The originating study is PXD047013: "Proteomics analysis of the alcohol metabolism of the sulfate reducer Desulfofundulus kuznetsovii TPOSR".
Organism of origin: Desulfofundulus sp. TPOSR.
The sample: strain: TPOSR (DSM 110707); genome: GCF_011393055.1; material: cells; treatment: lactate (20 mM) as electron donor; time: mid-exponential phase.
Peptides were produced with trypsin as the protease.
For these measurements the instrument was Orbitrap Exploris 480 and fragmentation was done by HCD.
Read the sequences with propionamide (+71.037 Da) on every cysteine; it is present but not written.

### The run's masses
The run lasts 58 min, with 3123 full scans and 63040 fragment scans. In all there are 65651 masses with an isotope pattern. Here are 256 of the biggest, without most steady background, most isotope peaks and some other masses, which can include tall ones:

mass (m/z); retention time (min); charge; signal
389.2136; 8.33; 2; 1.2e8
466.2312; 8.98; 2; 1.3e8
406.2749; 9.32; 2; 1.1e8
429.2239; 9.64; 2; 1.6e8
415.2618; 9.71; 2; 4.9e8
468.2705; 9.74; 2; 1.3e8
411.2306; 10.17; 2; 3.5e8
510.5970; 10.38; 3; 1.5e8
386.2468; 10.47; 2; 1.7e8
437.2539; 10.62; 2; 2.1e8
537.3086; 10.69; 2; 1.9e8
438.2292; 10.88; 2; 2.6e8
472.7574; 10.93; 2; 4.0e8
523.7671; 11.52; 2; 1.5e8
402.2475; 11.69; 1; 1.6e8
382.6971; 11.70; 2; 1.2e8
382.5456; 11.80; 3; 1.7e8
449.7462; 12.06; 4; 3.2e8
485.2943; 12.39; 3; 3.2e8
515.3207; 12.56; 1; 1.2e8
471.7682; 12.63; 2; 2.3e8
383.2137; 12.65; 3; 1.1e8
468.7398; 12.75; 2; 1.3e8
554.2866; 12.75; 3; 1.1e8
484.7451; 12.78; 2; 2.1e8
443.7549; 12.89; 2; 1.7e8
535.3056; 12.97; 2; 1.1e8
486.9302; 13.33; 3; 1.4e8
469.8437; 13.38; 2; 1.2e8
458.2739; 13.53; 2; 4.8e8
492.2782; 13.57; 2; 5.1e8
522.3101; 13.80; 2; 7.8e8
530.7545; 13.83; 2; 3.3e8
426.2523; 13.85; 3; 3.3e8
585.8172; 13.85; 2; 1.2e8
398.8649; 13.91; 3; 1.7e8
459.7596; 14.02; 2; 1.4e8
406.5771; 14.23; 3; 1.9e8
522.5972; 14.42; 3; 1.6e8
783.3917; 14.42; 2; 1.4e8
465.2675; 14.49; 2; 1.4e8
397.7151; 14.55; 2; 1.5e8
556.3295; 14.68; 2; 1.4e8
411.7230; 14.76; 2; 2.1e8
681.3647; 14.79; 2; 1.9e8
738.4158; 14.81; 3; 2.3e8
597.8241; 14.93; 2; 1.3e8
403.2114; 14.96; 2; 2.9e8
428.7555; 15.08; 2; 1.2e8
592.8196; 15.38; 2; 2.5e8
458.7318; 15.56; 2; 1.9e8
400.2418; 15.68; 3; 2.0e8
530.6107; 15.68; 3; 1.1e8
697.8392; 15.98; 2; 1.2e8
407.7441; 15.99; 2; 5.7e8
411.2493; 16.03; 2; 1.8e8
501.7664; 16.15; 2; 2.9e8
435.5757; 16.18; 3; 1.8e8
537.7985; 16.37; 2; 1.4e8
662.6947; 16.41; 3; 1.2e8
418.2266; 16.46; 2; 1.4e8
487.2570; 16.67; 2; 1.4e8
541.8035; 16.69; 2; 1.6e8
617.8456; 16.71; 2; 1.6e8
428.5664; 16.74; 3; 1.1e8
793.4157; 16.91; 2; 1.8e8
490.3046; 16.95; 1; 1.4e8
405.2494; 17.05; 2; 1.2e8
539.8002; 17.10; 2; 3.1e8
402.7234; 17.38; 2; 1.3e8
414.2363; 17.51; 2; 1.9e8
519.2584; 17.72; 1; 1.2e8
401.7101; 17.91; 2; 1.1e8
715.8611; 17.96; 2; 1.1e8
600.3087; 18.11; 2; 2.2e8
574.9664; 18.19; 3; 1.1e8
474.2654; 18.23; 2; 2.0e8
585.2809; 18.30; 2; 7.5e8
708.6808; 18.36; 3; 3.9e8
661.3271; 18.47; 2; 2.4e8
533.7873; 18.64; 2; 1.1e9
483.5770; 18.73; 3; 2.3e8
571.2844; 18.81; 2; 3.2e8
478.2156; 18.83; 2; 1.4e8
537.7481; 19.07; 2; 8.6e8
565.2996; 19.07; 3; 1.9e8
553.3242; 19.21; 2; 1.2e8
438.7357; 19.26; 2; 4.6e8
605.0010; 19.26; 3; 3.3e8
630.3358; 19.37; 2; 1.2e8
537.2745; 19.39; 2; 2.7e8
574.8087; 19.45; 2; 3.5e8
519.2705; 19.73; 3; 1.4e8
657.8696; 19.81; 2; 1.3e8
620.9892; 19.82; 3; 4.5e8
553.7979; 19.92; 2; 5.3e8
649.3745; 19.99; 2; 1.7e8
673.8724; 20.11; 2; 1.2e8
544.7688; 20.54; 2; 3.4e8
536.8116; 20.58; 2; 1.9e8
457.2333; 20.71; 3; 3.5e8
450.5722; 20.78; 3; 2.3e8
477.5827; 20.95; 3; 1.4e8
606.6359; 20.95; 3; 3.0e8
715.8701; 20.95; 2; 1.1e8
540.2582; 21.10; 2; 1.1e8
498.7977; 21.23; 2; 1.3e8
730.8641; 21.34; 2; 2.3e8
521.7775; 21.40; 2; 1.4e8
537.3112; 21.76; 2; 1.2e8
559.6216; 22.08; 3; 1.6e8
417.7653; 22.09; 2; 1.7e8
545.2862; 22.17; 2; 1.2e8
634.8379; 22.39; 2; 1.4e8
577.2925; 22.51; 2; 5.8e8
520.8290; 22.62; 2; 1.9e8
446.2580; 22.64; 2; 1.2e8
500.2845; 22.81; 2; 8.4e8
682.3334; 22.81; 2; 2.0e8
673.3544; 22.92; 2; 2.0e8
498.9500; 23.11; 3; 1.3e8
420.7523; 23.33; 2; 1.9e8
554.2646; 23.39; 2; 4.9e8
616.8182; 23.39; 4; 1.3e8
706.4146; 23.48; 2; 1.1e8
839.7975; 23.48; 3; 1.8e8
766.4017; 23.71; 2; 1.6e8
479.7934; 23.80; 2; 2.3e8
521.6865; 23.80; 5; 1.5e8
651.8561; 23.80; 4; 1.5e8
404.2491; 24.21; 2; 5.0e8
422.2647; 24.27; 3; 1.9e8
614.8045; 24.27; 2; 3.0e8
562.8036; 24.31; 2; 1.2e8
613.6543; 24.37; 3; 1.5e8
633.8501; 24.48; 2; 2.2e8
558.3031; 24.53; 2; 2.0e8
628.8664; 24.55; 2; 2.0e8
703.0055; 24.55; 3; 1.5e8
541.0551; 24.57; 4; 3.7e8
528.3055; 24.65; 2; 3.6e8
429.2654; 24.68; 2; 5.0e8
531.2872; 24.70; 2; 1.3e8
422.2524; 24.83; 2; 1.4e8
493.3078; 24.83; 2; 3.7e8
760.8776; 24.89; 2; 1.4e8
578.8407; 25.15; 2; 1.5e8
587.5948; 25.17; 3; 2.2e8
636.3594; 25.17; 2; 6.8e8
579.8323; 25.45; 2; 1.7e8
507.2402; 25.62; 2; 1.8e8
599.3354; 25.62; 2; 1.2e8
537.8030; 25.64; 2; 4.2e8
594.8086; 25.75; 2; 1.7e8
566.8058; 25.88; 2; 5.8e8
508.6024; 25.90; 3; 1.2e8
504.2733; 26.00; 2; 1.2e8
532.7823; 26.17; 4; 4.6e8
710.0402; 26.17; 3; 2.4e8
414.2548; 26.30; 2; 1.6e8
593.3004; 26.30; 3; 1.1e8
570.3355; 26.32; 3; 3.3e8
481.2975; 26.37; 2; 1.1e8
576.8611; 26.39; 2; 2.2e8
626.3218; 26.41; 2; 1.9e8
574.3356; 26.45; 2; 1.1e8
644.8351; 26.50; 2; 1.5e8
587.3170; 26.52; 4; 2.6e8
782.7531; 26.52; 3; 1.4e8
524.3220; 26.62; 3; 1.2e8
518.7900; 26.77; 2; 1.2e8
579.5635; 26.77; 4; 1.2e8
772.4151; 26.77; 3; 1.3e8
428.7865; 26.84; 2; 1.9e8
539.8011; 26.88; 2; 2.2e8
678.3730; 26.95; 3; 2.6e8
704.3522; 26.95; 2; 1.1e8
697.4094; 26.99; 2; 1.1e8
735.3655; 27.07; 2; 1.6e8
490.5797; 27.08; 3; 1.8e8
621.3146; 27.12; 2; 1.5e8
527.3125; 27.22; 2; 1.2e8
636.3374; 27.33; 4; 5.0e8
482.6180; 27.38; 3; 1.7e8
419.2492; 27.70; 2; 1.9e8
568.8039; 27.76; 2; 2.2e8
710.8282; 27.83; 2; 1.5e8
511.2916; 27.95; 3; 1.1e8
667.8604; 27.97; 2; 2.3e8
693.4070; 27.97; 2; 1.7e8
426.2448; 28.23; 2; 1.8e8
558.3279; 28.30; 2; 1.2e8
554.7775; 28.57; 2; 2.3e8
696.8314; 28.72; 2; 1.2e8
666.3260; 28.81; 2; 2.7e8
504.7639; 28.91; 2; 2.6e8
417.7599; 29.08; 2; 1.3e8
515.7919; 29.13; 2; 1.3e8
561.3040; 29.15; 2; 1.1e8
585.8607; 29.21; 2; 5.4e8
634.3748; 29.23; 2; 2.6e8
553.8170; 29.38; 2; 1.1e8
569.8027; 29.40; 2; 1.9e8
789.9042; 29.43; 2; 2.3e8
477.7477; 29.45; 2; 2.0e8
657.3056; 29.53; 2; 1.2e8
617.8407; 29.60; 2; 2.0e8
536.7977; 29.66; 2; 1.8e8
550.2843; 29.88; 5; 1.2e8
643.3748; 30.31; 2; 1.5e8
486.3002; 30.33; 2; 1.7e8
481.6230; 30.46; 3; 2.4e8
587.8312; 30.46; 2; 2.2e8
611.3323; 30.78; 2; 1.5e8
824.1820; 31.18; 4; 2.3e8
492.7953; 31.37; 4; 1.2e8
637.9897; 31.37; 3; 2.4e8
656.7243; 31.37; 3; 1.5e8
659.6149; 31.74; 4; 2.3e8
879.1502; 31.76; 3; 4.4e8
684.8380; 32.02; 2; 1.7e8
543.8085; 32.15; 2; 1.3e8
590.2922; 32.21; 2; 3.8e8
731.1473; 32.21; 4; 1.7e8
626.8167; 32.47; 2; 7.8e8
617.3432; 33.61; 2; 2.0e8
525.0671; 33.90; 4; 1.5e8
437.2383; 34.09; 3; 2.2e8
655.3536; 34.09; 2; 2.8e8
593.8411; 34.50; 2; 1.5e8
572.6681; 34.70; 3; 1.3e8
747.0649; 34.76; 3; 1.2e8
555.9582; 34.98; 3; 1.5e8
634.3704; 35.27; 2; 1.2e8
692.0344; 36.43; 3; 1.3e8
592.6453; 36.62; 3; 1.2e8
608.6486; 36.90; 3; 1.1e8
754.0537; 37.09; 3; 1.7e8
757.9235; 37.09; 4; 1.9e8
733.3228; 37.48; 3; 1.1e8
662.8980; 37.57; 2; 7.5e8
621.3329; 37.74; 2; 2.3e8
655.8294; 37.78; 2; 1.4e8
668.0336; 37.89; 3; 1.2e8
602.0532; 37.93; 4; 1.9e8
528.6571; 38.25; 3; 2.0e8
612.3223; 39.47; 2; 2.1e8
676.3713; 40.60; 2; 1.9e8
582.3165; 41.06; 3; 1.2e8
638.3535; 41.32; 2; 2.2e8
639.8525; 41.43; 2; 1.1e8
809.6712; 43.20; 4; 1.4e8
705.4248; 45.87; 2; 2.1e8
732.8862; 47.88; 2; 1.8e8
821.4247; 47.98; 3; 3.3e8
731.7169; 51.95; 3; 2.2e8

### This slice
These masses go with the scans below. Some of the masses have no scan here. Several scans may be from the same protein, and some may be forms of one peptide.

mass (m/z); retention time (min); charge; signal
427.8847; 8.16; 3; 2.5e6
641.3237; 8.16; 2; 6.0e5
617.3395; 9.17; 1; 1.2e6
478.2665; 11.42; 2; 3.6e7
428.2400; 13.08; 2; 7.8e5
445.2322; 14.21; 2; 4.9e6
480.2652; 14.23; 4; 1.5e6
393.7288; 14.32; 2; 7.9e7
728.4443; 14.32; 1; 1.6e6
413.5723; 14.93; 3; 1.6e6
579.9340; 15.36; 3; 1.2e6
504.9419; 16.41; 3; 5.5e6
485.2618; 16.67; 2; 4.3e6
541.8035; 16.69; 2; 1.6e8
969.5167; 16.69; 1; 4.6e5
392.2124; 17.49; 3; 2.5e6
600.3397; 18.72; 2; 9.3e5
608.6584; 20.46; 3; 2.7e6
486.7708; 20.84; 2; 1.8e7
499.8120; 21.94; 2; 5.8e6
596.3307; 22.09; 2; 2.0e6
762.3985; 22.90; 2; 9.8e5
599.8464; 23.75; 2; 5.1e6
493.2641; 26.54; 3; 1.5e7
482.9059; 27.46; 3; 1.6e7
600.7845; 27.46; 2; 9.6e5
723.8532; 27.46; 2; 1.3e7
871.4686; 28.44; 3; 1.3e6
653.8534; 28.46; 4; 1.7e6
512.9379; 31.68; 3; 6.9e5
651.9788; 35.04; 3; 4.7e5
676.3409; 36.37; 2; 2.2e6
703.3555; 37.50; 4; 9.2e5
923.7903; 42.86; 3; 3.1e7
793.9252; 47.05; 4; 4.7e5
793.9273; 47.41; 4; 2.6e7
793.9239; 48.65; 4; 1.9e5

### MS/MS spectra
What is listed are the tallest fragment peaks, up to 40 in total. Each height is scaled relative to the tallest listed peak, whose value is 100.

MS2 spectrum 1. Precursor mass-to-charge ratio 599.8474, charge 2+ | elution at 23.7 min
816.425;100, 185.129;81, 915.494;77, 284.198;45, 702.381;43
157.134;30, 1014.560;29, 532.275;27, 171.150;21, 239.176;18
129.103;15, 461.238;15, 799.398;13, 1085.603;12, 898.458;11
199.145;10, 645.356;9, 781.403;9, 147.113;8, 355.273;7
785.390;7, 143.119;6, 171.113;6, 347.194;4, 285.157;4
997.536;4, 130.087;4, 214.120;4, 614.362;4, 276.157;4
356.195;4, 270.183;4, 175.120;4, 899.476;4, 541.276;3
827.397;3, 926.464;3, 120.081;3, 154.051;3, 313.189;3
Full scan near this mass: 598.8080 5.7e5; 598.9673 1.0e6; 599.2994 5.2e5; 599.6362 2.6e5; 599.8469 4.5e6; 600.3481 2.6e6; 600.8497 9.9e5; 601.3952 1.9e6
Sequence: LAVVNGLANAEK
ID confidence: 99%
Annotation: 147.113 (y1), 276.157 (y2), 347.194 (y3), 461.238 (y4), 532.275 (y5), 645.356 (y6), 702.381 (y7), 816.425 (y8), 915.494 (y9), 1014.560 (y10), 1085.603 (y11), 185.129 (b2), 284.198 (b3), 129.103 (y1-H2O), 130.087 (y1-NH3), 799.398 (y8-NH3), 997.536 (y10-NH3), 157.134 (a2), 143.119 (internal AV-CO), 171.113 (internal AV), 171.150 (internal VV-CO), 199.145 (internal VV), 214.120 (internal VN), 270.183 (internal AVV), 285.157 (internal NGL), 313.189 (internal VVN), 356.195 (internal NGLA)

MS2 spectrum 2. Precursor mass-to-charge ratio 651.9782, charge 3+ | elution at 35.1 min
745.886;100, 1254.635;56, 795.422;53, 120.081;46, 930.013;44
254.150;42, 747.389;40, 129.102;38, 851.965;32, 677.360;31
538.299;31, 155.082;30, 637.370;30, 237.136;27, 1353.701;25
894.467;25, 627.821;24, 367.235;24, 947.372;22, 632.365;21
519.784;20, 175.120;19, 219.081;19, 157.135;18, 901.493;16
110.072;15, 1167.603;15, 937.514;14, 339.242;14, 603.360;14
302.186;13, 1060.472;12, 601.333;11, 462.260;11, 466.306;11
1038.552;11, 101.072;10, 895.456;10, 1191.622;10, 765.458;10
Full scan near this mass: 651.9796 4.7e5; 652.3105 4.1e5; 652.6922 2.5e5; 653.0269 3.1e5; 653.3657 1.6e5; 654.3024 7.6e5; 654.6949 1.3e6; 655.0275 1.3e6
Sequence: DMQEDKEALFDAVDTVK
ID confidence: 90%
Annotation: 462.260 (y4), 632.365 (y6), 747.389 (y7), 894.467 (y8), 947.372 (b8), 1060.472 (b9), 129.102 (y1-H2O), 219.081 (a2), 101.072 (Imm-Q), 120.081 (Imm-F)

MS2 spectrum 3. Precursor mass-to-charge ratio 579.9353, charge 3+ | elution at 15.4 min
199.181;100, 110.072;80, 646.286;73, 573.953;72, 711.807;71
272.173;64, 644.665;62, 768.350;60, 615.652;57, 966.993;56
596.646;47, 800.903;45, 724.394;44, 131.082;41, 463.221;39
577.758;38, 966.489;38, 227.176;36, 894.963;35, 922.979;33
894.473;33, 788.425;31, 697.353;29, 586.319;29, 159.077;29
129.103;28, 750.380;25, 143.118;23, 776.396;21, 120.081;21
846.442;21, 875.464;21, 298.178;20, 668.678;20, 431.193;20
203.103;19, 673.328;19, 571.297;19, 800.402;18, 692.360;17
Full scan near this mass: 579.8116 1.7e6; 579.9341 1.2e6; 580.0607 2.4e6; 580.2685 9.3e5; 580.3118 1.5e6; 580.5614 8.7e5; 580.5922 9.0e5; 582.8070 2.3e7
Sequence: TTLMHNDSGRFECR
ID confidence: 90%
Annotation: 463.221 (y7++), 577.758 (y9++), 646.286 (y10++), 711.807 (y11++), 768.350 (y12++), 203.103 (b2), 298.178 (b3-H2O), 110.072 (Imm-H), 120.081 (Imm-F)

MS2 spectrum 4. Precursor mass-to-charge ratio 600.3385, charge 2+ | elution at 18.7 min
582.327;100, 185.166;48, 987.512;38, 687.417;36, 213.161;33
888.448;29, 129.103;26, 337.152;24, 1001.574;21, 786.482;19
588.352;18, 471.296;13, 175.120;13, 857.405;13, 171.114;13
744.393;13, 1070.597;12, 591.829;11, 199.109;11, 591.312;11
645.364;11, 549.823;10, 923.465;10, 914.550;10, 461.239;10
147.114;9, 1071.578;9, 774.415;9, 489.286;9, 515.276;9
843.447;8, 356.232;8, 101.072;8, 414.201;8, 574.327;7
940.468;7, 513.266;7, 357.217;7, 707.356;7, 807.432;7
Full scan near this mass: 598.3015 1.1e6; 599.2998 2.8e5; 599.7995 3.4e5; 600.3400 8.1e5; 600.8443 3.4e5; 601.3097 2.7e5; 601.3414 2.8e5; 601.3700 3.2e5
Sequence: TPSQVVVISNR
ID confidence: 90%
Annotation: 175.120 (y1), 489.286 (y4), 588.352 (y5), 687.417 (y6), 786.482 (y7), 914.550 (y8), 1001.574 (y9), 549.823 (y10++), 199.109 (b2), 414.201 (b4), 513.266 (b5), 171.114 (a2), 591.829 (parent-NH3++), 101.072 (Imm-Q)

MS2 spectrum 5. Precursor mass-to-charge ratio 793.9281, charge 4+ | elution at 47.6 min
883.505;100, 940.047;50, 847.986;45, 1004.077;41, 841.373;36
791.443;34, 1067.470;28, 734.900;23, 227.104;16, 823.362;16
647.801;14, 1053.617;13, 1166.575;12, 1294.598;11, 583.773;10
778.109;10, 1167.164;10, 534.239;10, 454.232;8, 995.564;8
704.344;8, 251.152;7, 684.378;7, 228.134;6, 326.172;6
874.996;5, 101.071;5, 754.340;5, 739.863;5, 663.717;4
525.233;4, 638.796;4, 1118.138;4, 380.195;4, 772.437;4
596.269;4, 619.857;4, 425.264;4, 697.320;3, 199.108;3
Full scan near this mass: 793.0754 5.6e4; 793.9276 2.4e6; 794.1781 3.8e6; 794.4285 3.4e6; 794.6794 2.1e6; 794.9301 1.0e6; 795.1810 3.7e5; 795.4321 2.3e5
Sequence: unknown

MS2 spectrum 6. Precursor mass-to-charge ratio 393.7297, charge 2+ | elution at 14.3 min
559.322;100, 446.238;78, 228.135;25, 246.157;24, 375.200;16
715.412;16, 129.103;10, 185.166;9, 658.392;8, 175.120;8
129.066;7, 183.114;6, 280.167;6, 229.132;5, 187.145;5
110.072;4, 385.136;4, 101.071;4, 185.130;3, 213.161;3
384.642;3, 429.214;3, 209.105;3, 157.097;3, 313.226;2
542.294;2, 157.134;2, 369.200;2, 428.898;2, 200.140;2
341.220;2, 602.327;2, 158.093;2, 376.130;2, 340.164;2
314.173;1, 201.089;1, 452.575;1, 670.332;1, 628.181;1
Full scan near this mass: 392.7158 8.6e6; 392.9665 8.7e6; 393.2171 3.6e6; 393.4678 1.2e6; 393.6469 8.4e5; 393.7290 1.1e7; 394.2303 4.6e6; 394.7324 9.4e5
Sequence: AGVLAEAR
ID confidence: 99%
Annotation: 175.120 (y1), 246.157 (y2), 375.200 (y3), 446.238 (y4), 559.322 (y5), 280.167 (y5++), 658.392 (y6), 715.412 (y7), 129.066 (b2), 228.135 (b3), 341.220 (b4), 158.093 (y1-NH3), 229.132 (y2-NH3), 429.214 (y4-NH3), 542.294 (y5-NH3), 101.071 (a2), 200.140 (a3), 313.226 (a4), 129.103 (internal GV-CO), 157.097 (internal GV), 157.134 (internal LA-CO), 185.130 (internal LA), 185.166 (internal VL-CO), 201.089 (internal AE), 213.161 (internal VL), 314.173 (internal LAE)

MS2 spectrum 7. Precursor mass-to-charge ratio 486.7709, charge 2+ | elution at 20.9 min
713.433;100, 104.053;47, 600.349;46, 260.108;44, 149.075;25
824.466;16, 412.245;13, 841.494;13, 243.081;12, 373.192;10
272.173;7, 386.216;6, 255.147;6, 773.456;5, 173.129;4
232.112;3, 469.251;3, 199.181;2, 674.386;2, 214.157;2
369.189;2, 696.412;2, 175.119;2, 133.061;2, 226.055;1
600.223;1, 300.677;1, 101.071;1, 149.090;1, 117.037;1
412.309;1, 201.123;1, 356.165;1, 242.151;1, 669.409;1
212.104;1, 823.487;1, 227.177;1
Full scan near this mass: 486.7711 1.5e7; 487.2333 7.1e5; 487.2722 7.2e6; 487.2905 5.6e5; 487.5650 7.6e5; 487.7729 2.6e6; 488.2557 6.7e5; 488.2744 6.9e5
Sequence: MQLITNPR
ID confidence: 99%
Annotation: 175.119 (y1), 272.173 (y2), 386.216 (y3), 600.349 (y5), 300.677 (y5++), 713.433 (y6), 841.494 (y7), 260.108 (b2), 373.192 (b3), 255.147 (y2-NH3), 369.189 (y3-NH3), 696.412 (y6-NH3), 823.487 (y7-H2O), 824.466 (y7-NH3), 412.245 (y7-H2O++), 243.081 (b2-NH3), 356.165 (b3-NH3), 469.251 (b4-NH3), 232.112 (a2), 199.181 (internal LI-CO), 212.104 (internal NP), 214.157 (internal QL-CO), 227.177 (internal LI), 242.151 (internal QL), 101.071 (Imm-Q), 104.053 (Imm-M)

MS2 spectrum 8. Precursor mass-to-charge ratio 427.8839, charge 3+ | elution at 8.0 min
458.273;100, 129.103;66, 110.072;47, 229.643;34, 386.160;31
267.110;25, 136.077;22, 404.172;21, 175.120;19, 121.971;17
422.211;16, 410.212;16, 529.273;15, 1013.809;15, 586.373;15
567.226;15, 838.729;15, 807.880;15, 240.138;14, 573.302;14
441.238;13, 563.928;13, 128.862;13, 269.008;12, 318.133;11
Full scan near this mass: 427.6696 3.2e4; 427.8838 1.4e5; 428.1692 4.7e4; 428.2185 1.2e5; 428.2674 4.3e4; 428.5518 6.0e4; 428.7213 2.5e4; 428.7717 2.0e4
Sequence: HEHYEKPSVR
ID confidence: 99%
Annotation: 175.120 (y1), 458.273 (y4), 229.643 (y4++), 586.373 (y5), 267.110 (b2), 404.172 (b3), 567.226 (b4), 441.238 (y4-NH3), 386.160 (b3-H2O), 422.211 (parent-NH3+++), 110.072 (Imm-H), 136.077 (Imm-Y)

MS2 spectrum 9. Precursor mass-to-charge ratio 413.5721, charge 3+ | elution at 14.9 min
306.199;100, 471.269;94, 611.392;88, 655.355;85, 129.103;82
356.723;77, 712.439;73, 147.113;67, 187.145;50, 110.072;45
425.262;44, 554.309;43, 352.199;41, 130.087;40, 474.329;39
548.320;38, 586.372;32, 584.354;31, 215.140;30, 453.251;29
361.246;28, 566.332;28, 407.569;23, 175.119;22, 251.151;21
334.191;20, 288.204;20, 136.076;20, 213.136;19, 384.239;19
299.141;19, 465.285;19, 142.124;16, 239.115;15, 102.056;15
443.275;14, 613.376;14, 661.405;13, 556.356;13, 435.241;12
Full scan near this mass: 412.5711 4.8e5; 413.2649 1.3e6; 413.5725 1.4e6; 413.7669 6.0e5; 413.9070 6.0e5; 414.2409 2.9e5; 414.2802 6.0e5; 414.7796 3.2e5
Sequence: RINSLTEHLR
ID confidence: 99%
Annotation: 175.119 (y1), 288.204 (y2), 425.262 (y3), 213.136 (y3++), 554.309 (y4), 655.355 (y5), 384.239 (b3), 471.269 (b4), 584.354 (b5), 443.275 (a4), 556.356 (a5), 407.569 (parent-H2O+++), 102.056 (Imm-E), 110.072 (Imm-H)

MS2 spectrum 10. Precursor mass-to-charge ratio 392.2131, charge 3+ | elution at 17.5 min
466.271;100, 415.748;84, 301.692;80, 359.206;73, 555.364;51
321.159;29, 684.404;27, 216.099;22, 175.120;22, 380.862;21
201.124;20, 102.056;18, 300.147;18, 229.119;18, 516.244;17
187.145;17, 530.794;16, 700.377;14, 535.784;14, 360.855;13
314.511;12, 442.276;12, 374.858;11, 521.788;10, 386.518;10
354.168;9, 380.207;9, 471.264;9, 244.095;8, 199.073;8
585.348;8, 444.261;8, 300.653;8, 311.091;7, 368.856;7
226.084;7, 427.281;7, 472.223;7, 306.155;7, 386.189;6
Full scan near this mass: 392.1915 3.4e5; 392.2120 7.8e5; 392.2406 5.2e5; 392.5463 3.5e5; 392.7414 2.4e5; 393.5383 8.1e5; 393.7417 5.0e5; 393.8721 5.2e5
Sequence: NETLDSALRR
ID confidence: 99%
Annotation: 175.120 (y1), 301.692 (y5++), 359.206 (y6++), 415.748 (y7++), 466.271 (y8++), 530.794 (y9++), 244.095 (b2), 427.281 (y3-NH3), 585.348 (y5-NH3), 700.377 (y6-NH3), 521.788 (y9-H2O++), 226.084 (b2-H2O), 216.099 (a2), 201.124 (internal LD-CO), 229.119 (internal LD), 102.056 (Imm-E)

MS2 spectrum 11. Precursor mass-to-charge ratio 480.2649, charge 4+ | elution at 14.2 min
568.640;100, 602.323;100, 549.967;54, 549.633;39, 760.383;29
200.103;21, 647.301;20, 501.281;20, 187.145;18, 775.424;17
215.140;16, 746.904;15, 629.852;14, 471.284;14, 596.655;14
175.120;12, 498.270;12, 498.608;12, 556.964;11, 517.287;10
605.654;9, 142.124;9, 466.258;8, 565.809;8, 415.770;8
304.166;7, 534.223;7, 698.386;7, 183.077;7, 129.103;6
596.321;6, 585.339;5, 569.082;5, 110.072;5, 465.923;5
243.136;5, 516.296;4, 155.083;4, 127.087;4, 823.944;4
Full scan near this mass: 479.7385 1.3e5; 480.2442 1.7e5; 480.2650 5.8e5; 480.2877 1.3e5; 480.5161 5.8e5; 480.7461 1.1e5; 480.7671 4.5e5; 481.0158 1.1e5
Sequence: ITGPGPHKEPYRPELAR
ID confidence: 99%
Annotation: 175.120 (y1), 585.339 (y5), 501.281 (y8++), 565.809 (y9++), 629.852 (y10++), 698.386 (y11++), 465.923 (y11+++), 746.904 (y12++), 498.270 (y12+++), 775.424 (y13++), 517.287 (y13+++), 823.944 (y14++), 549.633 (y14+++), 568.640 (y15+++), 602.323 (y16+++), 215.140 (b2), 187.145 (a2), 127.087 (internal GP-CO), 155.083 (internal GP), 243.136 (internal EL), 110.072 (Imm-H), 498.608 (y12+++ iso1), 549.967 (y14+++ iso1)

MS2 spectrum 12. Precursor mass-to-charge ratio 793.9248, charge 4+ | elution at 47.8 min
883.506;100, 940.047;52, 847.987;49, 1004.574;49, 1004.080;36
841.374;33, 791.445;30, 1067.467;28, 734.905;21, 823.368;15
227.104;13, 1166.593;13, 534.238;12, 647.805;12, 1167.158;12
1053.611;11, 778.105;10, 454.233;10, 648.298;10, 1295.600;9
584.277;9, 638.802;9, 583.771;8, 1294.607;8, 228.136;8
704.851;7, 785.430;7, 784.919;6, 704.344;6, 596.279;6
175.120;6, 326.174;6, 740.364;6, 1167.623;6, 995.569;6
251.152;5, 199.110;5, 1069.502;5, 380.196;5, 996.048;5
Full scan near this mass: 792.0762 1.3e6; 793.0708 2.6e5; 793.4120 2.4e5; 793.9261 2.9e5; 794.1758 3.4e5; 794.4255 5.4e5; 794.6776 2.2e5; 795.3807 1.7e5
Sequence: no confident match

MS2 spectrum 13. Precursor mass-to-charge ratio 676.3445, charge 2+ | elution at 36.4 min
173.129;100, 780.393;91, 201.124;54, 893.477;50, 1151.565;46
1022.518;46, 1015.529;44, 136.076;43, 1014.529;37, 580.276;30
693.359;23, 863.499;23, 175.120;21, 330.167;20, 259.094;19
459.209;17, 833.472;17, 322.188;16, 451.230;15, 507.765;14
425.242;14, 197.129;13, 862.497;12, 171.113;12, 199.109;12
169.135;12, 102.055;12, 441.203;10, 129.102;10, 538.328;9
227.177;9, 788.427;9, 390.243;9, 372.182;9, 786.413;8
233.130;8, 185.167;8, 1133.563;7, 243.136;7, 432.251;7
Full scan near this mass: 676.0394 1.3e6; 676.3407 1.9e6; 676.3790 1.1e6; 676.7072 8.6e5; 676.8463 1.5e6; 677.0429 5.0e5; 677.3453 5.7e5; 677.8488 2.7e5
Sequence: SLEELSLEEFR
ID confidence: 99%
Annotation: 175.120 (y1), 322.188 (y2), 451.230 (y3), 580.276 (y4), 693.359 (y5), 780.393 (y6), 893.477 (y7), 1022.518 (y8), 1151.565 (y9), 201.124 (b2), 330.167 (b3), 459.209 (b4), 441.203 (b4-H2O), 173.129 (a2), 243.136 (internal LE), 259.094 (internal EE), 102.055 (Imm-E)

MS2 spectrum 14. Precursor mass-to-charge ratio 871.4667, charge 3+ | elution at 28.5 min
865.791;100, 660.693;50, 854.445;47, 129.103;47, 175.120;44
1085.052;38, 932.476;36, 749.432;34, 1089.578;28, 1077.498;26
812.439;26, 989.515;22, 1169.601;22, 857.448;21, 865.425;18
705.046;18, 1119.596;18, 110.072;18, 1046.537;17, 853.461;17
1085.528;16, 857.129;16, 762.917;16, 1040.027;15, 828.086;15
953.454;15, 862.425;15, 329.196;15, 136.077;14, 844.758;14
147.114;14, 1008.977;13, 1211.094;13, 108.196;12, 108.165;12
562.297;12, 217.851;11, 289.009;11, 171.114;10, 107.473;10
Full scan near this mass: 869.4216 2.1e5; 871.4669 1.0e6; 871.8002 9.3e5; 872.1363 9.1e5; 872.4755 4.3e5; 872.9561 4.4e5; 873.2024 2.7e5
Sequence: GLYALDRAEQLHRPQDNIFVTR
ID confidence: 90%
Annotation: 175.120 (y1), 749.432 (y6), 1089.578 (y9), 812.439 (y13++), 171.114 (b2), 989.515 (b9), 932.476 (b16++), 1119.596 (b19++), 865.791 (parent-NH3+++), 110.072 (Imm-H), 136.077 (Imm-Y)

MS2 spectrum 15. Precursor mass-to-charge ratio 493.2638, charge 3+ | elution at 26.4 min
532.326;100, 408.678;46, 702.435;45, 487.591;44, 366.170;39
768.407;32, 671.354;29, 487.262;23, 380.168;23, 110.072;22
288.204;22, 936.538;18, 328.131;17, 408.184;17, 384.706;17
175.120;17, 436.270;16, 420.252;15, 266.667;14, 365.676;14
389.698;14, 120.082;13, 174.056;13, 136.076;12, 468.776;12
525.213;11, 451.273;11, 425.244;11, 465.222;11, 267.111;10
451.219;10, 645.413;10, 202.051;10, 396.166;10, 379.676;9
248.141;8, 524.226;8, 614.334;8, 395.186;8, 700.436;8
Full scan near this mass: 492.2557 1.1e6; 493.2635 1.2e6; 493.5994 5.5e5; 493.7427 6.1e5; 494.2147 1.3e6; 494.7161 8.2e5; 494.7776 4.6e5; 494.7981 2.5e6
Sequence: QFHEPHGLPIFR
ID confidence: 99%
Annotation: 175.120 (y1), 532.326 (y4), 266.667 (y4++), 645.413 (y5), 702.435 (y6), 420.252 (y7++), 936.538 (y8), 468.776 (y8++), 395.186 (b3-H2O), 396.166 (b3-NH3), 524.226 (b4-H2O), 525.213 (b4-NH3), 379.676 (b6-H2O++), 380.168 (b6-NH3++), 408.184 (b7-H2O++), 408.678 (b7-NH3++), 465.222 (b8-NH3++), 248.141 (a2), 487.262 (parent-H2O+++), 487.591 (parent-NH3+++), 267.111 (internal HE), 110.072 (Imm-H), 120.082 (Imm-F)

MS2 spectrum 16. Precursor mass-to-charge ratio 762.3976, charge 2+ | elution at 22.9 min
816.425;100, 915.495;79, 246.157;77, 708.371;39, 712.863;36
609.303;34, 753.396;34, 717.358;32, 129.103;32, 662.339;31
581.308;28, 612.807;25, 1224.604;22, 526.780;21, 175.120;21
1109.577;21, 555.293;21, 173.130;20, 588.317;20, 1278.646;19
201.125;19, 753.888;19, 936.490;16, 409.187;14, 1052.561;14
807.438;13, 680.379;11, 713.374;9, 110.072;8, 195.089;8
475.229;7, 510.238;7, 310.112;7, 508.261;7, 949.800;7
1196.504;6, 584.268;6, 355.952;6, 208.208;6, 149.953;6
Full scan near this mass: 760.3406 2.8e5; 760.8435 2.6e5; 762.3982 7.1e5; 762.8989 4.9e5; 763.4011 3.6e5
Sequence: VTVDGHVVEINDAR
ID confidence: 99%
Annotation: 175.120 (y1), 246.157 (y2), 475.229 (y4), 588.317 (y5), 717.358 (y6), 816.425 (y7), 915.495 (y8), 1052.561 (y9), 526.780 (y9++), 1109.577 (y10), 555.293 (y10++), 1224.604 (y11), 612.807 (y11++), 662.339 (y12++), 712.863 (y13++), 201.125 (b2), 609.303 (b6), 708.371 (b7), 807.438 (b8), 936.490 (b9), 1278.646 (b12), 173.130 (a2), 581.308 (a6), 680.379 (a7), 753.396 (parent-H2O++), 753.888 (parent-NH3++), 195.089 (internal GH), 409.187 (internal VDGH), 110.072 (Imm-H)

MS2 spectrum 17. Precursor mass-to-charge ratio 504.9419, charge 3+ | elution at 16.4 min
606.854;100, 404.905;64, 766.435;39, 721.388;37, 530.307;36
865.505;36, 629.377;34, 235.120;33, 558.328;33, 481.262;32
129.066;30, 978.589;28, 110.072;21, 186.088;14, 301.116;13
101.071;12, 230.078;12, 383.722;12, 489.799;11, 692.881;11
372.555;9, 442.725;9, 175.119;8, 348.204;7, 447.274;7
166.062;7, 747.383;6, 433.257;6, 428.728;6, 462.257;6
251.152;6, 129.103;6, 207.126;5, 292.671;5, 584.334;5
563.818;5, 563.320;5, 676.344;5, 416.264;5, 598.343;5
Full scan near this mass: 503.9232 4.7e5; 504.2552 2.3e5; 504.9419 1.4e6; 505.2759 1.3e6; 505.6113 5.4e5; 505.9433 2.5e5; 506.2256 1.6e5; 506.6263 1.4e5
Sequence: AGGDPHLVHVNQLR
ID confidence: 99%
Annotation: 175.119 (y1), 416.264 (y3), 530.307 (y4), 629.377 (y5), 766.435 (y6), 383.722 (y6++), 865.505 (y7), 433.257 (y7++), 978.589 (y8), 489.799 (y8++), 558.328 (y9++), 606.854 (y10++), 692.881 (y12++), 462.257 (y12+++), 721.388 (y13++), 481.262 (y13+++), 129.066 (b2), 186.088 (b3), 301.116 (b4), 747.383 (b8), 442.725 (b9++), 598.343 (y10-NH3++), 101.071 (a2), 207.126 (internal PH-CO), 230.078 (internal GGD), 235.120 (internal PH), 251.152 (internal HL), 348.204 (internal PHL), 447.274 (internal PHLV), 584.334 (internal PHLVH), 110.072 (Imm-H)

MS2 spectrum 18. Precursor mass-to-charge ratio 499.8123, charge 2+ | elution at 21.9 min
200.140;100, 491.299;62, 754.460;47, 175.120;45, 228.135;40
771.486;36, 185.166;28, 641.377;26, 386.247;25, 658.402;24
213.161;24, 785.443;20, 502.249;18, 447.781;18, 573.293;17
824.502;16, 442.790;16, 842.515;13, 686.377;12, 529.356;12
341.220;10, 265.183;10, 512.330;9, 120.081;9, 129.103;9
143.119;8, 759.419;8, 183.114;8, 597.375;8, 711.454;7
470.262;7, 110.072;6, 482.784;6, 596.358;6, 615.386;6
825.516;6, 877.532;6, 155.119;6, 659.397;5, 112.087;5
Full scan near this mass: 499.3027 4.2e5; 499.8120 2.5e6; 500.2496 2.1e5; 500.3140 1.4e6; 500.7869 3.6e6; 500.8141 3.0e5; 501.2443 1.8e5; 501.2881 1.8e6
Sequence: NILEVVRR
ID confidence: 80%
Annotation: 175.120 (y1), 529.356 (y4), 265.183 (y4++), 658.402 (y5), 771.486 (y6), 386.247 (y6++), 442.790 (y7++), 228.135 (b2), 341.220 (b3), 470.262 (b4), 824.502 (b7), 512.330 (y4-NH3), 641.377 (y5-NH3), 754.460 (y6-NH3), 200.140 (a2), 491.299 (parent-NH3++), 112.087 (Imm-R-NH3)

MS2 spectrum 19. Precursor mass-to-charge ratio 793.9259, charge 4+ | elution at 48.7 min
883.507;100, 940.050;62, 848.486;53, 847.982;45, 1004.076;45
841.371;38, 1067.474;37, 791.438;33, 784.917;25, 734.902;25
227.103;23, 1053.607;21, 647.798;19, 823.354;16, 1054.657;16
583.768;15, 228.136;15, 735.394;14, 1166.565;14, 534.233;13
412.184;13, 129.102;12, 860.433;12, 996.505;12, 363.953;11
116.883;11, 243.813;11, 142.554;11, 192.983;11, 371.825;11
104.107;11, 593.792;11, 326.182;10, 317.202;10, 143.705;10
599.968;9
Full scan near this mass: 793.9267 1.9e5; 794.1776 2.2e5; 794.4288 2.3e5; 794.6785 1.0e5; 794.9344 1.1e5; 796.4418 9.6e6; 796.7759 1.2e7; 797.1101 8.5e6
Sequence: no peptide assigned

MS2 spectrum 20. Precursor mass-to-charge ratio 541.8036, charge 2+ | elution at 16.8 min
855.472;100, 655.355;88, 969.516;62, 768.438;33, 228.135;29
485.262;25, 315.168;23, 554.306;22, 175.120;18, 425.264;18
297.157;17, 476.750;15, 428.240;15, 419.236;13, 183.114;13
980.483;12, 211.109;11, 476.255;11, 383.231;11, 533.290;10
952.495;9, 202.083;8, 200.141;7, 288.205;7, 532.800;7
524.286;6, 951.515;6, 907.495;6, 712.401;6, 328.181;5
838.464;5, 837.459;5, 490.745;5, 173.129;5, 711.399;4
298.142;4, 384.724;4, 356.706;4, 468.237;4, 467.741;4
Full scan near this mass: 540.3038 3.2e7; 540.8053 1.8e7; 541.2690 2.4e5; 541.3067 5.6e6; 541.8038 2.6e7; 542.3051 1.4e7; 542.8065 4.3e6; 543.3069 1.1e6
Compared with scan 9, the neutral mass is about 156.10 Da lighter. The peaks in common include scan 9's y1, y2, y3, y4 and y5. Moved by the same mass: that scan's b3 to 228.135 (b2 here), b4 to 315.168 (b3 here).
Sequence: INSLTEHLR
ID confidence: 99%
Annotation: 175.120 (y1), 288.205 (y2), 425.264 (y3), 554.306 (y4), 655.355 (y5), 328.181 (y5++), 768.438 (y6), 384.724 (y6++), 855.472 (y7), 428.240 (y7++), 969.516 (y8), 485.262 (y8++), 228.135 (b2), 315.168 (b3), 837.459 (y7-H2O), 419.236 (y7-H2O++), 952.495 (y8-NH3), 476.255 (y8-H2O++), 476.750 (y8-NH3++), 211.109 (b2-NH3), 297.157 (b3-H2O), 298.142 (b3-NH3), 200.141 (a2), 532.800 (parent-H2O++), 533.290 (parent-NH3++), 202.083 (internal NS), 838.464 (y7-H2O iso1)

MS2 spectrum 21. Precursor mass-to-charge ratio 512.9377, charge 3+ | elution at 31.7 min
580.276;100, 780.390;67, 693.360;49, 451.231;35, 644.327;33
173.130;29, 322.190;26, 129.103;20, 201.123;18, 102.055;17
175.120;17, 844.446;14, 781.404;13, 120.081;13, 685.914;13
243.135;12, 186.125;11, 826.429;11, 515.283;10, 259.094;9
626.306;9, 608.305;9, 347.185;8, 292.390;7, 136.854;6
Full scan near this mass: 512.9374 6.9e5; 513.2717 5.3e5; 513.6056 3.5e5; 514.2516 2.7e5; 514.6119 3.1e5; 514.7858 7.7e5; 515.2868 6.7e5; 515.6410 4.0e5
Relative to scan 13, this peptide measures about 185.12 Da heavier. The peaks in common include that scan's y1, y2, y3, y4, y5 and y6. Shifted by that mass: scan 13's b3 to 515.283 (b5 here), b4 to 644.327 (b6 here).
Sequence: GKSLEELSLEEFR
ID confidence: 99%
Annotation: 175.120 (y1), 322.190 (y2), 451.231 (y3), 580.276 (y4), 693.360 (y5), 347.185 (y5++), 780.390 (y6), 186.125 (b2), 515.283 (b5), 644.327 (b6), 844.446 (b8), 608.305 (b11++), 826.429 (b8-H2O), 173.130 (internal SL-CO), 201.123 (internal SL), 243.135 (internal LE), 259.094 (internal EE), 102.055 (Imm-E), 120.081 (Imm-F)

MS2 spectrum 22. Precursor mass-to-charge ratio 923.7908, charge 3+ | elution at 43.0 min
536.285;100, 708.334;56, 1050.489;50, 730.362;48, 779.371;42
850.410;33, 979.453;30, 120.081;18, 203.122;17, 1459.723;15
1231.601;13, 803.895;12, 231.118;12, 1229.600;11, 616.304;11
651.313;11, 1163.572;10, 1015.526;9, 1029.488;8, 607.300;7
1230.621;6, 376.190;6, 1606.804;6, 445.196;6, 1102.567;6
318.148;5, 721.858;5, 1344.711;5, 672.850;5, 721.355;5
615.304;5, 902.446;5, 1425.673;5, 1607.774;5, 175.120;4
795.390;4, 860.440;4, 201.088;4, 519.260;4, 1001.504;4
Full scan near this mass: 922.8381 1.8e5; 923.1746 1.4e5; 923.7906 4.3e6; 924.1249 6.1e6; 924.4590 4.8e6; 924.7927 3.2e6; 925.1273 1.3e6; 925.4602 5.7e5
Sequence: no reliable match

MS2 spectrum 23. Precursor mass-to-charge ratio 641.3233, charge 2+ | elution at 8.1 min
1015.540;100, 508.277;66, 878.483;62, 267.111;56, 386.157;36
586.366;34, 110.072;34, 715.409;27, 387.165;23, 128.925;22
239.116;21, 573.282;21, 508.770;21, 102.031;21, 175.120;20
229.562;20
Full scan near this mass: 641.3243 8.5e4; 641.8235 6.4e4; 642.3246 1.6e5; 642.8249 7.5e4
Same neutral mass as scan 8, at another charge and at about the same time. The peaks in common include scan 8's b2, y1 and y5.
Sequence: HEHYEKPSVR
ID confidence: 99%
Annotation: 175.120 (y1), 586.366 (y5), 715.409 (y6), 878.483 (y7), 1015.540 (y8), 508.277 (y8++), 267.111 (b2), 386.157 (b3-H2O), 239.116 (a2), 110.072 (Imm-H)

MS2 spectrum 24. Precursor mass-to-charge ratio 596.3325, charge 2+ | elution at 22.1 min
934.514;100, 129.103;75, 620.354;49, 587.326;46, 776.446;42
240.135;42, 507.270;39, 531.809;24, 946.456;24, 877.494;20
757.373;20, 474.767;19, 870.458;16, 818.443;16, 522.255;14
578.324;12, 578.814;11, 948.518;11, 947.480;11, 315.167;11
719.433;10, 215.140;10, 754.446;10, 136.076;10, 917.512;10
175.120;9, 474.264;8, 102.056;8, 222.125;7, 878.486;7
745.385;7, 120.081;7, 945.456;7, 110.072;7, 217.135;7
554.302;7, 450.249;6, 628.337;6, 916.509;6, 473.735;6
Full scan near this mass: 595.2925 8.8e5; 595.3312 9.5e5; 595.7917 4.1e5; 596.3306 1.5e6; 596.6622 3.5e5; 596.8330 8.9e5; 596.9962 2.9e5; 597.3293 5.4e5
Sequence: EKGTGVLGFAGR
ID confidence: 99%
Annotation: 175.120 (y1), 450.249 (y4), 507.270 (y5), 620.354 (y6), 776.446 (y8), 877.494 (y9), 934.514 (y10), 531.809 (y11++), 315.167 (b3), 916.509 (y10-H2O), 240.135 (b2-H2O), 554.302 (b6-H2O), 102.056 (a1), 587.326 (parent-H2O++), 120.081 (Imm-F)

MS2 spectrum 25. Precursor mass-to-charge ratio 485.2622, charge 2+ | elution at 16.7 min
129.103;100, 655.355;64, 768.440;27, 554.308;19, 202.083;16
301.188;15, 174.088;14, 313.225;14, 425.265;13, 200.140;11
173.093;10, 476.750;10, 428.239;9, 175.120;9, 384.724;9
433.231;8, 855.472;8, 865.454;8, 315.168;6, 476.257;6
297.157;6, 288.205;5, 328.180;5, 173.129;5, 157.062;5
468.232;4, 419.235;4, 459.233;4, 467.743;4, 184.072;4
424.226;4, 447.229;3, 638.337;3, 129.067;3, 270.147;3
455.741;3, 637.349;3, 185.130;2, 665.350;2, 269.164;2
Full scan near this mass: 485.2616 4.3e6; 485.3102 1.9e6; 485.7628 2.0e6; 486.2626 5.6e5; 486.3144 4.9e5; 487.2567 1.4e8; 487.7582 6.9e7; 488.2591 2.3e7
Relative to scan 20, this peptide measures about 113.08 Da lighter. The two peak together, so the shorter may have broken off the longer in the ion source. Shared peaks include scan 20's y3, y4, y5, y5++, y6, y6++, y7 and y7++. Moved by the same mass: that scan's b3 to 202.083 (b2 here).
Sequence: NSLTEHLR
ID confidence: 99%
Annotation: 175.120 (y1), 288.205 (y2), 425.265 (y3), 554.308 (y4), 655.355 (y5), 328.180 (y5++), 768.440 (y6), 384.724 (y6++), 855.472 (y7), 428.239 (y7++), 202.083 (b2), 315.168 (b3), 637.349 (y5-H2O), 419.235 (y7-H2O++), 184.072 (b2-H2O), 297.157 (b3-H2O), 174.088 (a2), 476.257 (parent-H2O++), 476.750 (parent-NH3++)

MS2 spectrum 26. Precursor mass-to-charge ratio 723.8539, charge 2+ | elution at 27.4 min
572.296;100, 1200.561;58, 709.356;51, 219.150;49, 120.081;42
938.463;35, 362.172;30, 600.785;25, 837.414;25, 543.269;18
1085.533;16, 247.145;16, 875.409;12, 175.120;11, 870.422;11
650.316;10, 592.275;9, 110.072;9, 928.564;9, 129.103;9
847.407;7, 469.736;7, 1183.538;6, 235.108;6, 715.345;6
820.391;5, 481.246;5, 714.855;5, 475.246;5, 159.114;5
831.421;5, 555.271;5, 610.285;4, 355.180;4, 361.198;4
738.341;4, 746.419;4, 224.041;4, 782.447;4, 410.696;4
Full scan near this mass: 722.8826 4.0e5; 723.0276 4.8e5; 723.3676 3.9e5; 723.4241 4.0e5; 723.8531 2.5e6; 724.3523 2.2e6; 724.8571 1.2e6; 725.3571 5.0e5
Sequence: FVDFTQHPNWR
ID confidence: 99%
Annotation: 175.120 (y1), 361.198 (y2), 475.246 (y3), 572.296 (y4), 709.356 (y5), 355.180 (y5++), 837.414 (y6), 938.463 (y7), 469.736 (y7++), 1085.533 (y8), 543.269 (y8++), 1200.561 (y9), 600.785 (y9++), 650.316 (y10++), 247.145 (b2), 362.172 (b3), 610.285 (b5), 738.341 (b6), 875.409 (b7), 555.271 (y4-NH3), 820.391 (y6-NH3), 410.696 (y6-NH3++), 1183.538 (y9-NH3), 592.275 (b5-H2O), 219.150 (a2), 847.407 (a7), 714.855 (parent-H2O++), 715.345 (parent-NH3++), 110.072 (Imm-H), 120.081 (Imm-F)

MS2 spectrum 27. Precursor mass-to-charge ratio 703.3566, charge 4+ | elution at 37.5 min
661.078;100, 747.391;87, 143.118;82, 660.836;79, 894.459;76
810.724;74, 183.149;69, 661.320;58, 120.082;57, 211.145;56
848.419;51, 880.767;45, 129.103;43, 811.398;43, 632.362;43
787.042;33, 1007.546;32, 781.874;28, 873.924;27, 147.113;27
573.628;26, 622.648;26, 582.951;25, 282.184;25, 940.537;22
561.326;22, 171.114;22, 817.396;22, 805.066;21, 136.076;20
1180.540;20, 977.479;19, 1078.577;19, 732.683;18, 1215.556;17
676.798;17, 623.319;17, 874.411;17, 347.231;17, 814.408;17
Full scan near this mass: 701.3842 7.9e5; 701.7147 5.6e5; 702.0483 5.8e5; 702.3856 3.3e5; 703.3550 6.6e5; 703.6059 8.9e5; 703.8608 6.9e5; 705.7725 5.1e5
Relative to scan 2, the neutral mass is about 856.48 Da heavier. Recurring here: scan 2's y6, y7 and y8.
Sequence: GLPLAYNKDMQEDKEALFDAVDTVK
ID confidence: 99%
Annotation: 147.113 (y1), 347.231 (y3), 561.326 (y5), 632.362 (y6), 747.391 (y7), 894.459 (y8), 1007.546 (y9), 1078.577 (y10), 732.683 (y19+++), 787.042 (y20+++), 810.724 (y21+++), 848.419 (y22+++), 880.767 (y23+++), 171.114 (b2), 129.103 (y1-H2O), 781.874 (y14-NH3++), 143.118 (a2), 183.149 (internal LP-CO), 211.145 (internal LP), 282.184 (internal PLA), 120.082 (Imm-F), 136.076 (Imm-Y)

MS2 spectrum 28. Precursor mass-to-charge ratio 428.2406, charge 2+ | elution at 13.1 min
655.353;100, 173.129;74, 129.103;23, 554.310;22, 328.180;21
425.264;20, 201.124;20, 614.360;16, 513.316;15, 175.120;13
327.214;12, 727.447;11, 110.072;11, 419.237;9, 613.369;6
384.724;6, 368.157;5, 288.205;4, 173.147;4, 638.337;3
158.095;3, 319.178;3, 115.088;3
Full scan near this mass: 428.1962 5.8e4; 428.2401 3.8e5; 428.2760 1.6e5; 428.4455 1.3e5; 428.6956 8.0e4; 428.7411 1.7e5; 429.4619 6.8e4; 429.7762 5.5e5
Relative to scan 25, this peptide measures about 114.04 Da lighter. Shared peaks include that scan's y1, y2, y3, y4, y5, y5++ and y6++. Shifted by that mass: that scan's b3 to 201.124 (b2 here).
Sequence: SLTEHLR
ID confidence: 99%
Annotation: 175.120 (y1), 288.205 (y2), 425.264 (y3), 554.310 (y4), 655.353 (y5), 328.180 (y5++), 384.724 (y6++), 201.124 (b2), 158.095 (y1-NH3), 319.178 (y5-H2O++), 173.129 (a2), 419.237 (parent-H2O++), 368.157 (internal TEH), 110.072 (Imm-H)

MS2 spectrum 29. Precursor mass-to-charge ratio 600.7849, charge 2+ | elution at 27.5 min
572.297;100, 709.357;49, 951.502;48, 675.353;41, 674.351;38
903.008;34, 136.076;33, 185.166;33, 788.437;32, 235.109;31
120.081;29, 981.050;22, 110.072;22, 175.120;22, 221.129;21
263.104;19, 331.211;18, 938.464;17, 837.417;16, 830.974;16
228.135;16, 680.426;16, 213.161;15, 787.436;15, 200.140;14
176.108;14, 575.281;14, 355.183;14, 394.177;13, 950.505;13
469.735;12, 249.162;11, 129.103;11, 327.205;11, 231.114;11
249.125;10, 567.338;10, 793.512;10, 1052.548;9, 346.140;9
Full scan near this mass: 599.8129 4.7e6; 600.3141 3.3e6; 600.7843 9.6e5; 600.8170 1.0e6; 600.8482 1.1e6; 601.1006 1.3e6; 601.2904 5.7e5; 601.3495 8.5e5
Against scan 26, the neutral mass is about 246.14 Da lighter. The two peak together, so the shorter may have broken off the longer in the ion source. The peaks in common include scan 26's y1, y4, y5, y5++, y6, y7 and y7++.
Sequence: DFTQHPNWR
ID confidence: 99%
Annotation: 175.120 (y1), 572.297 (y4), 709.357 (y5), 355.183 (y5++), 837.417 (y6), 938.464 (y7), 469.735 (y7++), 263.104 (b2), 346.140 (b3-H2O), 235.109 (a2), 110.072 (Imm-H), 120.081 (Imm-F)

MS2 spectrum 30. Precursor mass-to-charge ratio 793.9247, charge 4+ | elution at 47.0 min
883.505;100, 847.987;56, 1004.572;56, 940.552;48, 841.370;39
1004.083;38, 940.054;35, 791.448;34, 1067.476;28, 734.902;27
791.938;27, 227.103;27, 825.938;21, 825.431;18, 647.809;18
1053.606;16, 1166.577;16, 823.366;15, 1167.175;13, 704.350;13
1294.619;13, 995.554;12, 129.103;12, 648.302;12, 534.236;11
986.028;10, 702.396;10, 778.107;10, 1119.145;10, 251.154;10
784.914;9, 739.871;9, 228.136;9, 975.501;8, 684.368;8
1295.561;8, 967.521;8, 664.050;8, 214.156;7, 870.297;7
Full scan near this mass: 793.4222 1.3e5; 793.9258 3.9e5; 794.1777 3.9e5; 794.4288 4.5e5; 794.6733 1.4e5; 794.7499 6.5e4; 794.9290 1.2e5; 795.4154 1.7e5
Sequence: not identified

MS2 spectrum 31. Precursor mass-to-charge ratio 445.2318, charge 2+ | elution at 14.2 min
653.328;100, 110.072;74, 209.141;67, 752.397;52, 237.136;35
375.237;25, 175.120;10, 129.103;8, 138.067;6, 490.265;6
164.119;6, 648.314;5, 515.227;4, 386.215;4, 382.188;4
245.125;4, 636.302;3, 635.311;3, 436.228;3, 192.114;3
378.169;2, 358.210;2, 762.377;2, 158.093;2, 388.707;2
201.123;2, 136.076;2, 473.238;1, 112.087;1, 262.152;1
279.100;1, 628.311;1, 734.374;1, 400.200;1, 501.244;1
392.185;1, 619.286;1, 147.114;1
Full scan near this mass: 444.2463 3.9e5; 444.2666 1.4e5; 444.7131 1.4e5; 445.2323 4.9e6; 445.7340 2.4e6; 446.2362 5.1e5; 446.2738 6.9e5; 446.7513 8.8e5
Sequence: HVYDLSR
ID confidence: 99%
Annotation: 175.120 (y1), 262.152 (y2), 375.237 (y3), 490.265 (y4), 653.328 (y5), 752.397 (y6), 237.136 (b2), 400.200 (b3), 515.227 (b4), 628.311 (b5), 158.093 (y1-NH3), 245.125 (y2-NH3), 358.210 (y3-NH3), 473.238 (y4-NH3), 636.302 (y5-NH3), 382.188 (b3-H2O), 209.141 (a2), 436.228 (parent-H2O++), 201.123 (internal LS), 279.100 (internal YD), 378.169 (internal VYD), 392.185 (internal YDL), 110.072 (Imm-H), 112.087 (Imm-R-NH3), 136.076 (Imm-Y)

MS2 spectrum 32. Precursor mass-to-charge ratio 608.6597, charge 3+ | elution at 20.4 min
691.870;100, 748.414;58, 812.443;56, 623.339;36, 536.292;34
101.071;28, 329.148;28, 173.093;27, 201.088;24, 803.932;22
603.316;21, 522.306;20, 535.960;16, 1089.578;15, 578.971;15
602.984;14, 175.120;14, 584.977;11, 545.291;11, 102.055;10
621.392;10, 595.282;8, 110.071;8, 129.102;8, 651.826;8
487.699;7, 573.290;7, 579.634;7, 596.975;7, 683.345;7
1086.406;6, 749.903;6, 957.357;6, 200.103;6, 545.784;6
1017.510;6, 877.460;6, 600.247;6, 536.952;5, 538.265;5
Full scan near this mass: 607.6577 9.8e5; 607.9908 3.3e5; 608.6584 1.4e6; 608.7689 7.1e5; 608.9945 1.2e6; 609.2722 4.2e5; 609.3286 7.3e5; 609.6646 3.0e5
Compared with scan 14, this peptide measures about 788.42 Da lighter. The peaks in common include that scan's y1, y9 and y13++. Moved by the same mass, divided by the ion's charge: that scan's b9 to 201.088 (b2 here), b16++ to 538.265 (b9++ here).
Sequence: AEQLHRPQDNIFVTR
ID confidence: 99%
Annotation: 175.120 (y1), 522.306 (y4), 1089.578 (y9), 545.291 (y9++), 623.339 (y10++), 691.870 (y11++), 748.414 (y12++), 812.443 (y13++), 584.977 (y14+++), 201.088 (b2), 329.148 (b3), 538.265 (b9++), 803.932 (y13-NH3++), 173.093 (a2), 602.984 (parent-NH3+++), 101.071 (Imm-Q), 102.055 (Imm-E), 110.071 (Imm-H), 603.316 (parent-NH3+++ iso1)

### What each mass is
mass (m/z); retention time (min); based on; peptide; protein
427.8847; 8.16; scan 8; HEHYEKPSVR; rpsU
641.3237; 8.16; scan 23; HEHYEKPSVR; rpsU
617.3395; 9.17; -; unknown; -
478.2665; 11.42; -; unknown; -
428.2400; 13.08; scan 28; SLTEHLR; rpsO
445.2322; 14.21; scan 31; HVYDLSR; 1,4-alpha-glucan branching enzyme (A0A1M6CBA7)
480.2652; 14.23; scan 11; ITGPGPHKEPYRPELAR; 1,4-alpha-glucan branching enzyme (A0A1M6CBA7)
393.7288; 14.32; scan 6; AGVLAEAR; rpsU
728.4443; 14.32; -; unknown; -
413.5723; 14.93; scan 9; RINSLTEHLR; rpsO
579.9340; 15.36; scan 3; TTLMHNDSGRFECR; purQ
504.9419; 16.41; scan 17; AGGDPHLVHVNQLR; purQ
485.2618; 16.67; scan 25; NSLTEHLR; rpsO
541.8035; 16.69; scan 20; INSLTEHLR; rpsO
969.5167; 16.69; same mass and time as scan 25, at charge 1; NSLTEHLR; rpsO
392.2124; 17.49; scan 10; NETLDSALRR; rpsU
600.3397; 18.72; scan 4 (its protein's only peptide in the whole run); TPSQVVVISNR; Trehalose 6-phosphate synthase (A0A1M6KH70) (rests on one peptide)
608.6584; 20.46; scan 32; AEQLHRPQDNIFVTR; NAD(P)-dependent iron-only hydrogenase catalytic subunit (A0A1M6KRP4)
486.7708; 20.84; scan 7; MQLITNPR; Precorrin-8X methylmutase /cobalt-precorrin 8 methylmutase (A0A1M6DKG9)
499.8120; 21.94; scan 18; NILEVVRR (uncertain); NAD(P)-dependent iron-only hydrogenase catalytic subunit (A0A1M6KRP4), if the peptide is right
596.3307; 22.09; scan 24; EKGTGVLGFAGR; Ferredoxin (A0A1M6G4D0)
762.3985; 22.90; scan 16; VTVDGHVVEINDAR; NAD(P)-dependent iron-only hydrogenase catalytic subunit (A0A1M6KRP4)
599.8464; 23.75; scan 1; LAVVNGLANAEK; NAD(P)-dependent iron-only hydrogenase catalytic subunit (A0A1M6KRP4)
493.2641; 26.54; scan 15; QFHEPHGLPIFR; purQ
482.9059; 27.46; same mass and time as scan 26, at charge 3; FVDFTQHPNWR; purQ
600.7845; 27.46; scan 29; DFTQHPNWR; purQ
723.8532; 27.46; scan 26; FVDFTQHPNWR; purQ
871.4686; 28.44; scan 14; GLYALDRAEQLHRPQDNIFVTR; NAD(P)-dependent iron-only hydrogenase catalytic subunit (A0A1M6KRP4)
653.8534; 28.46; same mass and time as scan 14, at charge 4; GLYALDRAEQLHRPQDNIFVTR; NAD(P)-dependent iron-only hydrogenase catalytic subunit (A0A1M6KRP4)
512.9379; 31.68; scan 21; GKSLEELSLEEFR; argH
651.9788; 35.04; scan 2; DMQEDKEALFDAVDTVK; argH
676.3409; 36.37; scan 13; SLEELSLEEFR; argH
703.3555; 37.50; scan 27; GLPLAYNKDMQEDKEALFDAVDTVK; argH
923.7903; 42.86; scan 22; unknown; -
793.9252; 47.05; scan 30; unknown; -
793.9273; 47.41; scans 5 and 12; unknown; -
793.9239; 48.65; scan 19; unknown; -

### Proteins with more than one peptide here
- Scans 1, 14, 16 and 32: 4 peptides of NAD(P)-dependent iron-only hydrogenase catalytic subunit (SAMN02745219_02958, A0A1M6KRP4, Desulfofundulus thermosubterraneus). These scans cover residues 10-23, 472-483 and 528-549 of its 678 residues. Scan 18 may belong here too.
- Scans 2, 13, 21 and 27: 4 peptides of Argininosuccinate lyase (argH, A0A1M6E606, Desulfofundulus thermosubterraneus). These scans cover residues 312-336 and 399-411 of its 458 residues.
- Scans 3, 15, 17, 26 and 29: 5 peptides of Phosphoribosylformylglycinamidine synthase subunit PurQ (purQ, A0A1M6J4J2, Desulfofundulus thermosubterraneus). These scans cover residues 27-40, 118-131, 226-236 and 239-250 of its 259 residues.
- Scans 6, 8, 10 and 23: 3 peptides of Small ribosomal subunit protein bS21 (rpsU, A0A6N7IPY9, Desulfofundulus thermobenzoicus). These scans cover residues 9-18, 26-33 and 35-44 of its 58 residues.
- Scans 9, 20, 25 and 28: 4 peptides of Small ribosomal subunit protein uS15 (rpsO, A0A1M6B5L7, Desulfofundulus thermosubterraneus). These scans cover residues 35-44 of its 89 residues.
- Scans 11 and 31: 2 peptides of 1,4-alpha-glucan branching enzyme (SAMN02745219_00624, A0A1M6CBA7, Desulfofundulus thermosubterraneus). These scans cover residues 298-314 and 561-567 of its 938 residues.